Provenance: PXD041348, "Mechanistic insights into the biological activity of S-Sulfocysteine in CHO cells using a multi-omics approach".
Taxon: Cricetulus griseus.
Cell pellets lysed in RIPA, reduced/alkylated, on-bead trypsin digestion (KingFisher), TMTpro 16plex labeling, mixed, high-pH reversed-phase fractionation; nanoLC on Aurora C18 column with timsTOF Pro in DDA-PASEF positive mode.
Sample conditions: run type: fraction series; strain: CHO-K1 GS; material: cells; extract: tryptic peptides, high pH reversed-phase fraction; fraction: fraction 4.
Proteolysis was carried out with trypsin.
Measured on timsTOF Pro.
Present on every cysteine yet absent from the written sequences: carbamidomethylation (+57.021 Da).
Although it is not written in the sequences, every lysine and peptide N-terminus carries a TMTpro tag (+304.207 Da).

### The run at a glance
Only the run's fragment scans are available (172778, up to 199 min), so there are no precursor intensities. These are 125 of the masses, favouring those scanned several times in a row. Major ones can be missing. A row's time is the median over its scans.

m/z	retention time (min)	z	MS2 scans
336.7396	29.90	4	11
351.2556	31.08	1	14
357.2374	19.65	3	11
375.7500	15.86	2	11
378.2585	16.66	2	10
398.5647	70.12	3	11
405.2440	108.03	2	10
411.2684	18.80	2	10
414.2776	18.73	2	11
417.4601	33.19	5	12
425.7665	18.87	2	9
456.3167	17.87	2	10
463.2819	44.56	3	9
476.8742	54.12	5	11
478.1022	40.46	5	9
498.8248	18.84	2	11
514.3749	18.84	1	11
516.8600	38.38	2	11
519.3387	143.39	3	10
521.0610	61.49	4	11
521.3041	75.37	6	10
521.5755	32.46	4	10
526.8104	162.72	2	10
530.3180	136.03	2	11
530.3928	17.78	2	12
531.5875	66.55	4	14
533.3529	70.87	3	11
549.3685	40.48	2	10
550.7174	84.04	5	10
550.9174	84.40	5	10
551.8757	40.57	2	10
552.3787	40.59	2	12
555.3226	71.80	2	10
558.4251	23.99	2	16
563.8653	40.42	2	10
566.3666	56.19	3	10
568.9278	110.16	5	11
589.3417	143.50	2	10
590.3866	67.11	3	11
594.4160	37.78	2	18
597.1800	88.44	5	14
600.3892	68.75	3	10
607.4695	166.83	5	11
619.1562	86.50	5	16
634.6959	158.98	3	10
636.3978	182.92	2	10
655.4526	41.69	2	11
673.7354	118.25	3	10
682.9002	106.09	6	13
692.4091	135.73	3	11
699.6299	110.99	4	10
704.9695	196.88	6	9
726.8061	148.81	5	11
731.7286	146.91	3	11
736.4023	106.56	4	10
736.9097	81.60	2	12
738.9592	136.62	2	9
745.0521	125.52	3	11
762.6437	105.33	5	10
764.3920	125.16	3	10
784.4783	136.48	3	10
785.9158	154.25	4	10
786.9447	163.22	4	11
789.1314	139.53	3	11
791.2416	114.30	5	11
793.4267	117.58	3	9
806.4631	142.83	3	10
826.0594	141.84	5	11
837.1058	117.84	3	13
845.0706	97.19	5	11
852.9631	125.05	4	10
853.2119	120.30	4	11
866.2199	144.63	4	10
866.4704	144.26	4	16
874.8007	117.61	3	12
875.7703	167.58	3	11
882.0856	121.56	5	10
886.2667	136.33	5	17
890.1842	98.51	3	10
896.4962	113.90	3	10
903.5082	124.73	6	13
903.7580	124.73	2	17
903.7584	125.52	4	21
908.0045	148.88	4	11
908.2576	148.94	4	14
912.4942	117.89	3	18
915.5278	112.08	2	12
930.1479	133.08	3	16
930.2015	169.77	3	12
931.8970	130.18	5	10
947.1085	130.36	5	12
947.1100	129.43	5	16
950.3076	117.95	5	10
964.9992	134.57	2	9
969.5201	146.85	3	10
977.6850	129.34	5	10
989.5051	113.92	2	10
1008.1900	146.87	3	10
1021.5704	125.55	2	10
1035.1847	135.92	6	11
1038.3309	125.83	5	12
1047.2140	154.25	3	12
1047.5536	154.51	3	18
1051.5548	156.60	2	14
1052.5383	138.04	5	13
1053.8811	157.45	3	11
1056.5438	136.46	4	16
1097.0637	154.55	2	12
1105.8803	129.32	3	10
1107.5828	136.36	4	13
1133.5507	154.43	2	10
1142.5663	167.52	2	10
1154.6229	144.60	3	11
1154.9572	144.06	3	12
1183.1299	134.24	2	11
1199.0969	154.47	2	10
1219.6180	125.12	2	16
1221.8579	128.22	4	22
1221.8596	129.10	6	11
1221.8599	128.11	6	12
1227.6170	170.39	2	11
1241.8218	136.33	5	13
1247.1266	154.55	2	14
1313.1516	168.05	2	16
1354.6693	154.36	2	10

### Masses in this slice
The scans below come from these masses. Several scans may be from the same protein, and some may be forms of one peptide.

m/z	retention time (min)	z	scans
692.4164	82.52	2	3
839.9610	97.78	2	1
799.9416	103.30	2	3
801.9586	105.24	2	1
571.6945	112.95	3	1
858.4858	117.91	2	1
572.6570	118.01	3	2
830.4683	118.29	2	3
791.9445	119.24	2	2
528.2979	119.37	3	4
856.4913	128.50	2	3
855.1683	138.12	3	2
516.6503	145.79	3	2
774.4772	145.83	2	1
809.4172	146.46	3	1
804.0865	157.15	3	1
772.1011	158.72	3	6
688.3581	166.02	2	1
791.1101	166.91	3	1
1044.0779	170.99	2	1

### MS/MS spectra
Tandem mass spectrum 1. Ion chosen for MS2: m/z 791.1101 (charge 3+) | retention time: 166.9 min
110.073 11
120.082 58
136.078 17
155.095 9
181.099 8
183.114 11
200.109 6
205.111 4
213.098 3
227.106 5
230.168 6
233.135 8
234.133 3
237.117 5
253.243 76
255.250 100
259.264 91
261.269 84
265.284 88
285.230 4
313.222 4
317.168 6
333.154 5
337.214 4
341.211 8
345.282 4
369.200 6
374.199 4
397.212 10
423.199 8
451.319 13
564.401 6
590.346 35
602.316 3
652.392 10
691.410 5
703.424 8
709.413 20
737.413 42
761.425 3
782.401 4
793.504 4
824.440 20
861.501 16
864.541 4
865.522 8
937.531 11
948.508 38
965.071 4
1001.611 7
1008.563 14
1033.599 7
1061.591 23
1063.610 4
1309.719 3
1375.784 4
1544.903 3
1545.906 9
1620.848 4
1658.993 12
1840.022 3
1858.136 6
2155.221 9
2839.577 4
Proposed sequence: GLDFPNLPYLLDGSNK [99%]
Fragment ions:
451.319  y1+
652.392  y3+
709.413  y4+
824.440  y5+
937.531  y6+
590.346  b3+
737.413  b4+
948.508  b6+
1061.591  b7+
691.410  y4-H2O+
1033.599  a7+
602.316  internal PYLLD
120.082  Imm-F

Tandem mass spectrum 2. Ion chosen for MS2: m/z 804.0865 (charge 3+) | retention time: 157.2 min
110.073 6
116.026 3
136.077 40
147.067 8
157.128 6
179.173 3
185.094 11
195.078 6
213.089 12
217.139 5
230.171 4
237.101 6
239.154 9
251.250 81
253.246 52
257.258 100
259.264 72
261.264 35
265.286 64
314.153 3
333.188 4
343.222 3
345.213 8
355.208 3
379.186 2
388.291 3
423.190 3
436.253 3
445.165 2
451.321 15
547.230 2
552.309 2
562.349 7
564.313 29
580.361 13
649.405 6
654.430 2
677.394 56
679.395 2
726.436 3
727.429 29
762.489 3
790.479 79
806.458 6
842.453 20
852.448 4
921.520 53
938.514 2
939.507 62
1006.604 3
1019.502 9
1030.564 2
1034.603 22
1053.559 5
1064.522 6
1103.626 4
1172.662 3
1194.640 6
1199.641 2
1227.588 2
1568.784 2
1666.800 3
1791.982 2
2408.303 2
Proposed sequence: MQLIMLCYNPDFEK [99%]
Fragment ions:
451.321  y1+
580.361  y2+
727.429  y3+
842.453  y4+
939.507  y5+
1053.559  y6+
436.253  b1+
564.313  b2+
677.394  b3+
790.479  b4+
921.520  b5+
1034.603  b6+
1194.640  b7+
1568.784  b10+
562.349  y2-H2O+
355.208  y3-H2O++
1666.800  b11-NH3+
649.405  a3+
762.489  a4+
1006.604  a6+
136.077  Imm-Y

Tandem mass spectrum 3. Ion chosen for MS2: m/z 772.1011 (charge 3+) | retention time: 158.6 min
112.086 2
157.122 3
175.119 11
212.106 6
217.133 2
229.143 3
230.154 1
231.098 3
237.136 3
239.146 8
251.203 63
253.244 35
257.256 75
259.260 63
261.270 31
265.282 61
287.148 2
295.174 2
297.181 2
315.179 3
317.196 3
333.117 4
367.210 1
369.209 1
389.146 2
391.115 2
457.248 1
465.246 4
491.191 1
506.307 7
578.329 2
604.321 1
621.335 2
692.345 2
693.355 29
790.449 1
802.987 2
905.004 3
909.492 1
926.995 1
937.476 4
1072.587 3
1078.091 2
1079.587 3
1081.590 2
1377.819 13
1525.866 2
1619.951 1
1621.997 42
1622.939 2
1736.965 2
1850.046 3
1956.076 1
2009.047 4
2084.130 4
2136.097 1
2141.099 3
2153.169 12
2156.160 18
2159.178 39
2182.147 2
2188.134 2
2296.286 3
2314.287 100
Proposed sequence: CLDPFPNLKDFLAR [90%]
Fragment ions:
175.119  y1+
506.307  y4+
621.335  y5+
1377.819  y9+
1736.965  y12+
1850.046  y13+
465.246  b1+
578.329  b2+
693.355  b3+
937.476  b5+
905.004  b10++
2314.287  parent+
112.086  Imm-R-NH3

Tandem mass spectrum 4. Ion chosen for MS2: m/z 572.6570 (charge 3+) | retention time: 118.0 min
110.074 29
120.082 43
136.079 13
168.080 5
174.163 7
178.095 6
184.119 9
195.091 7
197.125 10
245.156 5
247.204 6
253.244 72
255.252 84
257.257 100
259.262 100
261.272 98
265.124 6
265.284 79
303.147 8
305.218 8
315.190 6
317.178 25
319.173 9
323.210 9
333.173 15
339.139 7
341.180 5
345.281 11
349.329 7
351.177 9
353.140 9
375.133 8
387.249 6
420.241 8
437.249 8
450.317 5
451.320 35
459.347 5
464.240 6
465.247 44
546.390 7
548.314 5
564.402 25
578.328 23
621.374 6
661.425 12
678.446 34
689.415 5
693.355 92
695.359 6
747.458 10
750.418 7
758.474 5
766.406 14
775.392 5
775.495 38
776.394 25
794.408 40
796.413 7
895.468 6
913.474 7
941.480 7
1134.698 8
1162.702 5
Proposed sequence: CLDTFPNLK [99%]
Fragment ions:
451.320  y1+
564.402  y2+
678.446  y3+
775.495  y4+
465.247  b1+
578.328  b2+
693.355  b3+
794.408  b4+
941.480  b5+
546.390  y2-H2O+
661.425  y3-NH3+
758.474  y4-NH3+
776.394  b4-H2O+
437.249  a1+
766.406  a4+
913.474  a5+
120.082  Imm-F

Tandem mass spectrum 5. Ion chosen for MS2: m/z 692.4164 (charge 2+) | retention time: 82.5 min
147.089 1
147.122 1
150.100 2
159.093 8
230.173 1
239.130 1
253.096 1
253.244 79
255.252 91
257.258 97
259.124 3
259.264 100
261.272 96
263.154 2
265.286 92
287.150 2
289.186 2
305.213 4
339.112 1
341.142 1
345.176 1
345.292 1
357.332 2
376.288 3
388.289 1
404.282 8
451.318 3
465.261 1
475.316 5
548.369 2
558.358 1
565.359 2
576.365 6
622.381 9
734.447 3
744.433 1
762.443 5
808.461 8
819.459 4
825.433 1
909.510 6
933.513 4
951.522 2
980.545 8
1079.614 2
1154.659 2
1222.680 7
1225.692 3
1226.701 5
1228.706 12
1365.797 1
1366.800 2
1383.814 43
Proposed sequence: VATWGNK [90%]
Fragment ions:
451.318  y1+
565.359  y2+
622.381  y3+
808.461  y4+
909.510  y5+
980.545  y6+
404.282  b1+
475.316  b2+
576.365  b3+
762.443  b4+
819.459  b5+
933.513  b6+
558.358  b3-H2O+
744.433  b4-H2O+
376.288  a1+
548.369  a3+
734.447  a4+
1383.814  parent+
159.093  Imm-W
305.213  whole tag

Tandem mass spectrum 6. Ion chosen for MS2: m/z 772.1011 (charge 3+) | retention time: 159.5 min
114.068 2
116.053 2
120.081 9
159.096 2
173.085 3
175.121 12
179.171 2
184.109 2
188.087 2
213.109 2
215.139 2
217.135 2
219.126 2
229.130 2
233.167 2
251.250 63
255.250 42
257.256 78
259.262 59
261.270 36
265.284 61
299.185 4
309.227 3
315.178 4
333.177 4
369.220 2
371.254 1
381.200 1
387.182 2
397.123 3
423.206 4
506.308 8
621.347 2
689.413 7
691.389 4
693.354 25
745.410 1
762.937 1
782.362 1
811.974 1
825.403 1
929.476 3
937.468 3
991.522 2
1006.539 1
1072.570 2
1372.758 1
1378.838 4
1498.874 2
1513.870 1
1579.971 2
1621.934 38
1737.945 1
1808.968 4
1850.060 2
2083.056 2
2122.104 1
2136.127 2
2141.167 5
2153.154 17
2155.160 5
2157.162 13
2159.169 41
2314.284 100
The same precursor as scan 3. The peaks in common include that scan's b3+, b5+, y1+, y4+, y5+ and y13+.
Proposed sequence: CLDPFPNLKDFLAR [99%]
Fragment ions:
175.121  y1+
506.308  y4+
621.347  y5+
689.413  y9++
762.937  y10++
1621.934  y11+
1850.060  y13+
693.354  b3+
937.468  b5+
1808.968  b10+
229.130  y2-NH3+
2314.284  parent+
120.081  Imm-F

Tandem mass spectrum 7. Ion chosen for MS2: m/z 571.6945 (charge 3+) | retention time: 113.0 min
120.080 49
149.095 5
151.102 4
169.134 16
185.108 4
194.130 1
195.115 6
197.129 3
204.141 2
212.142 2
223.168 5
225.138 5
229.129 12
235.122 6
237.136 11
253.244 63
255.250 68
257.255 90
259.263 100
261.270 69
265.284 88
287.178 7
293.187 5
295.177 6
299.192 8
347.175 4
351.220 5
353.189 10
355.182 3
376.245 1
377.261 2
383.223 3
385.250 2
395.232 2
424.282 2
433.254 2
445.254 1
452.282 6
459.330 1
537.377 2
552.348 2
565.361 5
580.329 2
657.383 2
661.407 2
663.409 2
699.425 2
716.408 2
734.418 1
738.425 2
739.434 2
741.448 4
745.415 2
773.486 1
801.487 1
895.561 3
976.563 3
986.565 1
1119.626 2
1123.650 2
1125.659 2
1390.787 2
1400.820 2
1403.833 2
Proposed sequence: FLPRPVFTK [90%]
Fragment ions:
699.425  y3+
895.561  y5+
452.282  b1+
565.361  b2+
801.487  b4-NH3+
424.282  a1+
537.377  a2+
120.080  Imm-F

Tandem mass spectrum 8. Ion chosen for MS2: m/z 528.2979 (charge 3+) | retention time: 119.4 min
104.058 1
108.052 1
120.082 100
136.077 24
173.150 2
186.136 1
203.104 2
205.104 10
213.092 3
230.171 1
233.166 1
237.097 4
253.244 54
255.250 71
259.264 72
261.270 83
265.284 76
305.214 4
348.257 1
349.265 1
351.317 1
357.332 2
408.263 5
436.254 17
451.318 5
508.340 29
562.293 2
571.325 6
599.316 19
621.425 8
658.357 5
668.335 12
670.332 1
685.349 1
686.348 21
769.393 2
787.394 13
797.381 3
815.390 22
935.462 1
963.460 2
Proposed sequence: MYSEFLGK [99%]
Fragment ions:
451.318  y1+
508.340  y2+
621.425  y3+
436.254  b1+
599.316  b2+
686.348  b3+
815.390  b4+
668.335  b3-H2O+
797.381  b4-H2O+
408.263  a1+
571.325  a2+
658.357  a3+
787.394  a4+
120.082  Imm-F
136.077  Imm-Y
305.214  whole tag

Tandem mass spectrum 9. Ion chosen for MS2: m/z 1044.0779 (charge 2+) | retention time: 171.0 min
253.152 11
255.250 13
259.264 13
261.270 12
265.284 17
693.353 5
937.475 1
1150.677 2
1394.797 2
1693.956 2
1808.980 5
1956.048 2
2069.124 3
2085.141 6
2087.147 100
Relative to scan 3, this peptide measures about 227.14 Da lighter. Recurring here: scan 3's b3+ and b5+. Moved by the same mass: that scan's y9+ to 1150.677 (y7+ here).
Proposed sequence: CLDPFPNLKDFL [90%]
Fragment ions:
1150.677  y7+
1394.797  y9+
693.353  b3+
937.475  b5+
1693.956  b9+
1808.980  b10+
1956.048  b11+
2087.147  parent+

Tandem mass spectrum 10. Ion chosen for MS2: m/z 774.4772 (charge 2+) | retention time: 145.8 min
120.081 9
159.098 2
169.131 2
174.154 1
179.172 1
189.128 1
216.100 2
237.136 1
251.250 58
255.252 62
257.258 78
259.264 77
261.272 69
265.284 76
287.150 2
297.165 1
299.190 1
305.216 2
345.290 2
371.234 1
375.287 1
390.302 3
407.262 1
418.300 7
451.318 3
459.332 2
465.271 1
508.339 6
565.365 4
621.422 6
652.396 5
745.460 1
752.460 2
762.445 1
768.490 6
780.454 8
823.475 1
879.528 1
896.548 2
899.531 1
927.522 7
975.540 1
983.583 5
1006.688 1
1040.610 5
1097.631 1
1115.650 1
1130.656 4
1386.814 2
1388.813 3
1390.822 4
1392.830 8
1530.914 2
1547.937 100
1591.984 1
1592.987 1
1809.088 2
Proposed sequence: LFSQFLGK [90%]
Fragment ions:
451.318  y1+
508.339  y2+
621.422  y3+
768.490  y4+
896.548  y5+
983.583  y6+
1130.656  y7+
418.300  b1+
565.365  b2+
652.396  b3+
780.454  b4+
927.522  b5+
1040.610  b6+
1097.631  b7+
879.528  y5-NH3+
762.445  b4-H2O+
390.302  a1+
752.460  a4+
899.531  a5+
1547.937  parent+
120.081  Imm-F

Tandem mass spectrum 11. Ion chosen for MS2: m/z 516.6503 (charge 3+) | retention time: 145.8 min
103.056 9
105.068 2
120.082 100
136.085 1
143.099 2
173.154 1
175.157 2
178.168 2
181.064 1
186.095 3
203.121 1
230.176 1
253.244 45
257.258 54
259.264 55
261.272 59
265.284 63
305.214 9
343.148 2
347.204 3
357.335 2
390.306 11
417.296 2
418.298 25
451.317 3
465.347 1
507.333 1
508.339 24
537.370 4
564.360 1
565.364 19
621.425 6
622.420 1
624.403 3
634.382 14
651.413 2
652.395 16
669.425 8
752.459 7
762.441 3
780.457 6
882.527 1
Same neutral mass as scan 10, at another charge and at about the same time. The peaks in common include scan 10's b1+, b2+, b3+, b4+, y1+, y2+ and y3+.
Proposed sequence: LFSQFLGK [99%]
Fragment ions:
451.317  y1+
508.339  y2+
621.425  y3+
418.298  b1+
565.364  b2+
652.395  b3+
780.457  b4+
634.382  b3-H2O+
762.441  b4-H2O+
390.306  a1+
537.370  a2+
624.403  a3+
752.459  a4+
120.082  Imm-F
305.214  whole tag

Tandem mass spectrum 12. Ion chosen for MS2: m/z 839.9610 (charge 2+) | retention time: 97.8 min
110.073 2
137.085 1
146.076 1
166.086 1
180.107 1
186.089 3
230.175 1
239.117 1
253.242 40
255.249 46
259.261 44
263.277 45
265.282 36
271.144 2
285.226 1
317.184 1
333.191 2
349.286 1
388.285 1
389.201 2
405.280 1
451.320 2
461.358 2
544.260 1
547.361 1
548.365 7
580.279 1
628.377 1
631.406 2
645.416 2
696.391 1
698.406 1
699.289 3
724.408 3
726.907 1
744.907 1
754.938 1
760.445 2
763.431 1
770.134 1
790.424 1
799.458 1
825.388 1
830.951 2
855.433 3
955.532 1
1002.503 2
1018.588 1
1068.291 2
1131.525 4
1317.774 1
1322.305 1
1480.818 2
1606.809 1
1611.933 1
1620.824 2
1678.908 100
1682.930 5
Proposed sequence: QYQMFEPK [40%]
Fragment ions:
451.320  y1+
548.365  y2+
955.532  y5+
724.408  b3+
855.433  b4+
1002.503  b5+
1131.525  b6+
405.280  a1+
696.391  a3+
830.951  parent-H2O++
1678.908  parent+

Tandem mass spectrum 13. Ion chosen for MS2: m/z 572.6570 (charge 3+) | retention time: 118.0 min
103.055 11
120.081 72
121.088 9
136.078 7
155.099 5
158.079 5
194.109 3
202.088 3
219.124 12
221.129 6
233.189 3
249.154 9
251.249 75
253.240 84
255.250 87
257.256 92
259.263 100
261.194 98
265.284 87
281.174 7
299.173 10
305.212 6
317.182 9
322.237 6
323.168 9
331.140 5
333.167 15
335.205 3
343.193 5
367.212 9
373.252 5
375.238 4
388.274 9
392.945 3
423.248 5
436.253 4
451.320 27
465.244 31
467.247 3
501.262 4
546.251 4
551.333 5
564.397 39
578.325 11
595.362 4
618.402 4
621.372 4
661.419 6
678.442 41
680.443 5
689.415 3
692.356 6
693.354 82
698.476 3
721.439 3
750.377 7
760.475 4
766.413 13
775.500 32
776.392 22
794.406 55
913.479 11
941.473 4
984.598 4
The same precursor as scan 4 and at about the same time. Recurring here: that scan's b2+, b3+, b4+, b5+, y1+, y2+, y3+ and y4+.
Proposed sequence: CLDTFPNLK [99%]
Fragment ions:
451.320  y1+
564.397  y2+
678.442  y3+
775.500  y4+
465.244  b1+
578.325  b2+
693.354  b3+
794.406  b4+
941.473  b5+
661.419  y3-NH3+
776.392  b4-H2O+
913.479  a5+
120.081  Imm-F
305.212  whole tag

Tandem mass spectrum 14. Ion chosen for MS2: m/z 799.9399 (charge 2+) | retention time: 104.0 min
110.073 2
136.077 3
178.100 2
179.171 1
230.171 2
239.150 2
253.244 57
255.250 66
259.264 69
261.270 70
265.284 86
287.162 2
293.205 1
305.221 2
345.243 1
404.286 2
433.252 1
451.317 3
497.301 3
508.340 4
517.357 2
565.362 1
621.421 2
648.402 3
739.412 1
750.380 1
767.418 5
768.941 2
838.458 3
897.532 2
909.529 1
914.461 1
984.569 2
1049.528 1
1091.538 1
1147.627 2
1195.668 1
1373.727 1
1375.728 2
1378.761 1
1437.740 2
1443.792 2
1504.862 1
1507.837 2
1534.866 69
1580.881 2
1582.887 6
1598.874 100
Compared with scan 8, the neutral mass is about 15.99 Da heavier. Recurring here: that scan's y1+, y2+ and y3+.
Proposed sequence: M[Oxidation]YSEFLGK [90%]
Fragment ions:
451.317  y1+
508.340  y2+
621.421  y3+
897.532  y5+
984.569  y6+
1147.627  y7+
1091.538  b6+
1598.874  parent+
136.077  Imm-Y

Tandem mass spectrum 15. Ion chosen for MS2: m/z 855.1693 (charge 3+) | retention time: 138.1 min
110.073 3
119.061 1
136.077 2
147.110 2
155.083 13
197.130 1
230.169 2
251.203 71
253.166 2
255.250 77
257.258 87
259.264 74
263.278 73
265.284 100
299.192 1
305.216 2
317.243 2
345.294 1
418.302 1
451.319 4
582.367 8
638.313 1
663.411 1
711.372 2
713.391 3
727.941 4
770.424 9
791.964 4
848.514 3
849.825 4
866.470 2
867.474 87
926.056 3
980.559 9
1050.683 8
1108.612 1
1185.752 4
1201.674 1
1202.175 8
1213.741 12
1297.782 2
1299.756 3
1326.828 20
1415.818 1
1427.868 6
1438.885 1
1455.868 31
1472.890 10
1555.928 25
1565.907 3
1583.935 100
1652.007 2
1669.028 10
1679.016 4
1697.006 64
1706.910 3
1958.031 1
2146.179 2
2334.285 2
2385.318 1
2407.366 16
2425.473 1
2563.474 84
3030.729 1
Proposed sequence: LKAEYLEQLPGMMK [99%]
Fragment ions:
451.319  y1+
582.367  y2+
713.391  y3+
770.424  y4+
867.474  y5+
980.559  y6+
1108.612  y7+
2146.179  y13+
418.302  b1+
1050.683  b4+
1213.741  b5+
1326.828  b6+
1455.868  b7+
1583.935  b8+
1697.006  b9+
926.056  b11++
1565.907  b8-H2O+
1679.016  b9-H2O+
1185.752  a5+
1427.868  a7+
1555.928  a8+
2563.474  parent+
136.077  Imm-Y
305.216  whole tag

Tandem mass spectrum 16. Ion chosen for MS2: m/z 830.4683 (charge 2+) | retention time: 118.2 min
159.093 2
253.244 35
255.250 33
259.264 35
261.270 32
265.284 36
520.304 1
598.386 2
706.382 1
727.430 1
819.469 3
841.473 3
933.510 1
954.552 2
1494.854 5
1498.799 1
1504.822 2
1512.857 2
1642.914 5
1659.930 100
Proposed sequence: SQWLNEKF [90%]
Fragment ions:
598.386  y2+
727.430  y3+
841.473  y4+
954.552  y5+
520.304  b2+
706.382  b3+
819.469  b4+
933.510  b5+
1494.854  b7+
1659.930  parent+
159.093  Imm-W

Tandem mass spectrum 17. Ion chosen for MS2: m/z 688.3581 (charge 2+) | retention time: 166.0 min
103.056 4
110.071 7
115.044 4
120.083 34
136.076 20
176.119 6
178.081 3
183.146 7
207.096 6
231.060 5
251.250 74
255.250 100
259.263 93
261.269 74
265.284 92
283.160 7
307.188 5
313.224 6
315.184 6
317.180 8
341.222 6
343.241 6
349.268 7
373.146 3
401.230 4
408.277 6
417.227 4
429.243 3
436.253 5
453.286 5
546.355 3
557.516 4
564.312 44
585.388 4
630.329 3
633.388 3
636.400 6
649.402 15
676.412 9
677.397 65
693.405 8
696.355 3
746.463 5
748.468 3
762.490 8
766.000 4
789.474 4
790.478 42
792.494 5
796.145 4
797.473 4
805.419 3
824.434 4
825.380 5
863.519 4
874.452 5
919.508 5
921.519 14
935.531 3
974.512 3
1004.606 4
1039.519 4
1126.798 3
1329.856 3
Compared with scan 2, this peptide measures about 1034.54 Da lighter. Recurring here: scan 2's b1+, b2+, b3+, b4+ and b5+.
Proposed sequence: MQLIMLCY [90%]
Fragment ions:
436.253  b1+
564.312  b2+
677.397  b3+
790.478  b4+
921.519  b5+
649.402  a3+
136.076  Imm-Y

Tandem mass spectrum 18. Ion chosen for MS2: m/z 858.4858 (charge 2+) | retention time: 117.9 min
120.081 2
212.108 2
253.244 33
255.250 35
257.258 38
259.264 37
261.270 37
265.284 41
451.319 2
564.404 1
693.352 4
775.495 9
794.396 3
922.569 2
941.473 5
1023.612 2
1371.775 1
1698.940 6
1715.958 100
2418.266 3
The same neutral mass as scan 4, in a different charge state and at about the same time. Recurring here: scan 4's b3+, b4+, b5+, y1+, y2+ and y4+.
Proposed sequence: CLDTFPNLK [90%]
Fragment ions:
451.319  y1+
564.404  y2+
775.495  y4+
922.569  y5+
1023.612  y6+
693.352  b3+
794.396  b4+
941.473  b5+
1715.958  parent+
120.081  Imm-F

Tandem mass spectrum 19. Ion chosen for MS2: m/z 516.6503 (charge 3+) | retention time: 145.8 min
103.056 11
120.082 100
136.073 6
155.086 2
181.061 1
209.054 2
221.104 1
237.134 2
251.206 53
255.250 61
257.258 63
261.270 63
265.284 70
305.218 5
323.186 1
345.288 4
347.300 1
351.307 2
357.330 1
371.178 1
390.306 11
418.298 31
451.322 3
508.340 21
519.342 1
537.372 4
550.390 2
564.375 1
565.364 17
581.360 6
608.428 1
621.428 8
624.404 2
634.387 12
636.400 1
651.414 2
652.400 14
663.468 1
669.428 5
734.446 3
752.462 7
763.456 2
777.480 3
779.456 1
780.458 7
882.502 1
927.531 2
Same precursor as scan 11 and at about the same time. Recurring here: scan 11's b1+, b2+, b3+, b4+, y1+, y2+ and y3+.
Proposed sequence: LFSQFLGK [99%]
Fragment ions:
451.322  y1+
508.340  y2+
621.428  y3+
418.298  b1+
565.364  b2+
652.400  b3+
780.458  b4+
927.531  b5+
634.387  b3-H2O+
390.306  a1+
537.372  a2+
624.404  a3+
752.462  a4+
120.082  Imm-F

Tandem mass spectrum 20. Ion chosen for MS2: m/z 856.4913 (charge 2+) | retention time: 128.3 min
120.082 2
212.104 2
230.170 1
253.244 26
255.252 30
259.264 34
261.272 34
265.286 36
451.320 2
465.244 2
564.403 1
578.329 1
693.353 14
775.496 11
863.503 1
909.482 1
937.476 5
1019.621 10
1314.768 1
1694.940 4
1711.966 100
Compared with scan 9, the neutral mass is about 375.17 Da lighter. Shared peaks include scan 9's b3+ and b5+. Shifted by that mass: that scan's y7+ to 775.496 (y4+ here), y9+ to 1019.621 (y6+ here).
Proposed sequence: CLDPFPNLK [99%]
Fragment ions:
451.320  y1+
564.403  y2+
775.496  y4+
1019.621  y6+
465.244  b1+
578.329  b2+
693.353  b3+
937.476  b5+
909.482  a5+
1711.966  parent+
120.082  Imm-F

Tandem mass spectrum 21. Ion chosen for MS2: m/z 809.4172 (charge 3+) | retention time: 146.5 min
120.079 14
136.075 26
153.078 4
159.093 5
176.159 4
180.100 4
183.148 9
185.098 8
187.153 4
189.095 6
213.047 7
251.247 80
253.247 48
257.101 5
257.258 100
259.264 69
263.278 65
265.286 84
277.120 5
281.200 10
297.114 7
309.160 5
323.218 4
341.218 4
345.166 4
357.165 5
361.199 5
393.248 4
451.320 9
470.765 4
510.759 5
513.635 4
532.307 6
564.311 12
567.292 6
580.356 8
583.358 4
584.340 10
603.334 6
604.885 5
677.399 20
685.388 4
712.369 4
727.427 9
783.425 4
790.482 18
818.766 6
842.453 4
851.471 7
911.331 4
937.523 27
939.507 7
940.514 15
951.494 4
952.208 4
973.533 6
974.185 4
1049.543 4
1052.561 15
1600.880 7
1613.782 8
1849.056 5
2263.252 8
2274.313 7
Against scan 2, the neutral mass is about 15.99 Da heavier. The peaks in common include that scan's b2+, b3+, b4+, y1+, y2+, y3+, y4+ and y5+. Moved by the same mass: that scan's b5+ to 937.523.
Proposed sequence: MQLIM[Oxidation]LCYNPDFEK [99%]
Fragment ions:
451.320  y1+
580.356  y2+
727.427  y3+
842.453  y4+
939.507  y5+
564.311  b2+
677.399  b3+
790.482  b4+
937.523  b5+
120.079  Imm-F
136.075  Imm-Y

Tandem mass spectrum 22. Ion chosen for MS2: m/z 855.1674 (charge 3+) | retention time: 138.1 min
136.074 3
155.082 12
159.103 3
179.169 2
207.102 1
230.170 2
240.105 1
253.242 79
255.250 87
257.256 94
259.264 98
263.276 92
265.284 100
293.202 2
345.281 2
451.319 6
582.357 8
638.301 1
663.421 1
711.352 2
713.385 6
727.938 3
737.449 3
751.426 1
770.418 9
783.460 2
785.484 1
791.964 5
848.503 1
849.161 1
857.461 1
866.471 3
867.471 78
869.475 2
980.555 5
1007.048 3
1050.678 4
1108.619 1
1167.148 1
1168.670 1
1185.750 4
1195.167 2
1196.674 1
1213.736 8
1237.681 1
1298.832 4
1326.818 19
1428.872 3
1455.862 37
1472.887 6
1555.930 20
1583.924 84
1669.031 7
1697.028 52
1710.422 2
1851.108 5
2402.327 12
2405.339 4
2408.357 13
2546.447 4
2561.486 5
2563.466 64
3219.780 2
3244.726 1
The same precursor as scan 15 and at about the same time. Shared peaks include scan 15's b8+, b9+, y1+, y2+, y4+, y5+, y6+ and y7+.
Proposed sequence: LKAEYLEQLPGMMK [99%]
Fragment ions:
451.319  y1+
582.357  y2+
770.418  y4+
867.471  y5+
980.555  y6+
1108.619  y7+
1050.678  b4+
1213.736  b5+
1326.818  b6+
1455.862  b7+
1583.924  b8+
1697.028  b9+
1851.108  b11+
783.460  b8-H2O++
1185.750  a5+
1298.832  a6+
1555.930  a8+
849.161  parent-H2O+++
2563.466  parent+
136.074  Imm-Y

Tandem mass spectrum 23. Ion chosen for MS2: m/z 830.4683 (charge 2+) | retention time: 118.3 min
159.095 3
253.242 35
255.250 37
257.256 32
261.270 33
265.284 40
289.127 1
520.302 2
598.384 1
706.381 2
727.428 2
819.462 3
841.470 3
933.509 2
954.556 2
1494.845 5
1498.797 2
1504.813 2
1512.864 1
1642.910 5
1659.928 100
The same precursor as scan 16 and at about the same time. Recurring here: that scan's b3+, b4+, b5+, b7+, y2+, y3+, y4+ and y5+.
Proposed sequence: SQWLNEKF [90%]
Fragment ions:
598.384  y2+
727.428  y3+
841.470  y4+
954.556  y5+
520.302  b2+
706.381  b3+
819.462  b4+
933.509  b5+
1494.845  b7+
1659.928  parent+

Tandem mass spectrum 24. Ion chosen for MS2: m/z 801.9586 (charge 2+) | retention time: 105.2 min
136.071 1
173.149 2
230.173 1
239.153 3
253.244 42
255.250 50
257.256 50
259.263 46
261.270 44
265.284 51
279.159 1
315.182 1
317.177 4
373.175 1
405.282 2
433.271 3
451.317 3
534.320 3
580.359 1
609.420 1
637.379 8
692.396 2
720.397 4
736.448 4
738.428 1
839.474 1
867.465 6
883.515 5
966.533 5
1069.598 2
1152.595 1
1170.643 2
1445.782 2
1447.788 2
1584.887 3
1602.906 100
Proposed sequence: QTWFVGEK [90%]
Fragment ions:
451.317  y1+
580.359  y2+
637.379  y3+
736.448  y4+
883.515  y5+
1069.598  y6+
1170.643  y7+
433.271  b1+
534.320  b2+
720.397  b3+
867.465  b4+
966.533  b5+
1152.595  b7+
692.396  a3+
839.474  a4+
1602.906  parent+

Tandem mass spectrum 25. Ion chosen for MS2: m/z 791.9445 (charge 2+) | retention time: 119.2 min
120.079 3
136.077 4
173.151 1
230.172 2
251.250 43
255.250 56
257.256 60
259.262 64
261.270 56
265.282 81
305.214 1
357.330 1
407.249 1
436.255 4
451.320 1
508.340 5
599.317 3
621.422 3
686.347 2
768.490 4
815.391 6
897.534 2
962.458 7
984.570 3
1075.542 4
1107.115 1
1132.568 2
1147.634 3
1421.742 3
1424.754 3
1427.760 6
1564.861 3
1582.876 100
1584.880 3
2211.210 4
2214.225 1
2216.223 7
Same neutral mass as scan 8, in a different charge state and at about the same time. Shared peaks include that scan's b1+, b2+, b3+, b4+, y1+, y2+ and y3+.
Proposed sequence: MYSEFLGK [90%]
Fragment ions:
451.320  y1+
508.340  y2+
621.422  y3+
768.490  y4+
897.534  y5+
984.570  y6+
1147.634  y7+
436.255  b1+
599.317  b2+
686.347  b3+
815.391  b4+
962.458  b5+
1075.542  b6+
1132.568  b7+
1582.876  parent+
120.079  Imm-F
136.077  Imm-Y
305.214  whole tag

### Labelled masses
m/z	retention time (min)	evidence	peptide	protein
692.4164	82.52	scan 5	VATWGNK	Glutathione S-transferase Mu 4 (A0A061IJC4)
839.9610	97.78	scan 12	QYQMFEPK (only a guess)	Glutathione S-transferase Mu 4 (A0A061IJC4), if the peptide is right
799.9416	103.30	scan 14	M[Oxidation]YSEFLGK	Glutathione S-transferase Mu 4 (A0A061IJC4)
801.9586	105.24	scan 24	QTWFVGEK	Glutathione S-transferase Mu 4 (A0A061IJC4)
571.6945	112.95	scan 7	FLPRPVFTK	Glutathione S-transferase Mu 4 (A0A061IJC4)
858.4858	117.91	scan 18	CLDTFPNLK	Glutathione S-transferase Mu 4 (A0A061IJC4)
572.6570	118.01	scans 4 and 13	CLDTFPNLK	Glutathione S-transferase Mu 4 (A0A061IJC4)
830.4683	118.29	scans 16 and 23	SQWLNEKF	Glutathione S-transferase Mu 4 (A0A061IJC4)
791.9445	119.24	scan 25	MYSEFLGK	Glutathione S-transferase Mu 4 (A0A061IJC4)
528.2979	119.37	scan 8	MYSEFLGK	Glutathione S-transferase Mu 4 (A0A061IJC4)
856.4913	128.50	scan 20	CLDPFPNLK	Glutathione S-transferase Mu 4 (A0A061IJC4)
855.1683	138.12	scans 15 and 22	LKAEYLEQLPGMMK	Glutathione S-transferase Mu 4 (A0A061IJC4)
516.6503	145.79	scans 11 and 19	LFSQFLGK	Glutathione S-transferase Mu 4 (A0A061IJC4)
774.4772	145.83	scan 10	LFSQFLGK	Glutathione S-transferase Mu 4 (A0A061IJC4)
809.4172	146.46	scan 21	MQLIM[Oxidation]LCYNPDFEK	Glutathione S-transferase Mu 4 (A0A061IJC4)
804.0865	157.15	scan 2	MQLIMLCYNPDFEK	Glutathione S-transferase Mu 4 (A0A061IJC4)
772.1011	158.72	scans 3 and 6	CLDPFPNLKDFLAR	Glutathione S-transferase Mu 4 (A0A061IJC4)
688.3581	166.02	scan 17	MQLIMLCY	Glutathione S-transferase Mu 4 (A0A061IJC4)
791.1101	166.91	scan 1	GLDFPNLPYLLDGSNK	Glutathione S-transferase Mu 4 (A0A061IJC4)
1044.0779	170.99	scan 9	CLDPFPNLKDFL	Glutathione S-transferase Mu 4 (A0A061IJC4)

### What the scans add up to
- Scans 1, 2, 3, 4, 5, 6, 7, 8, 9, 10, 11, 13, 14, 15, 16, 17, 18, 19, 20, 21, 22, 23, 24 and 25: 14 peptides of Glutathione S-transferase Mu 4 (H671_1g2857, A0A061IJC4). These scans cover residues 54-69, 123-152, 174-182, 212-218, 328-335, 367-380, 395-402, 432-445 and 749-757 of its 764 residues. Scan 12 may belong here too.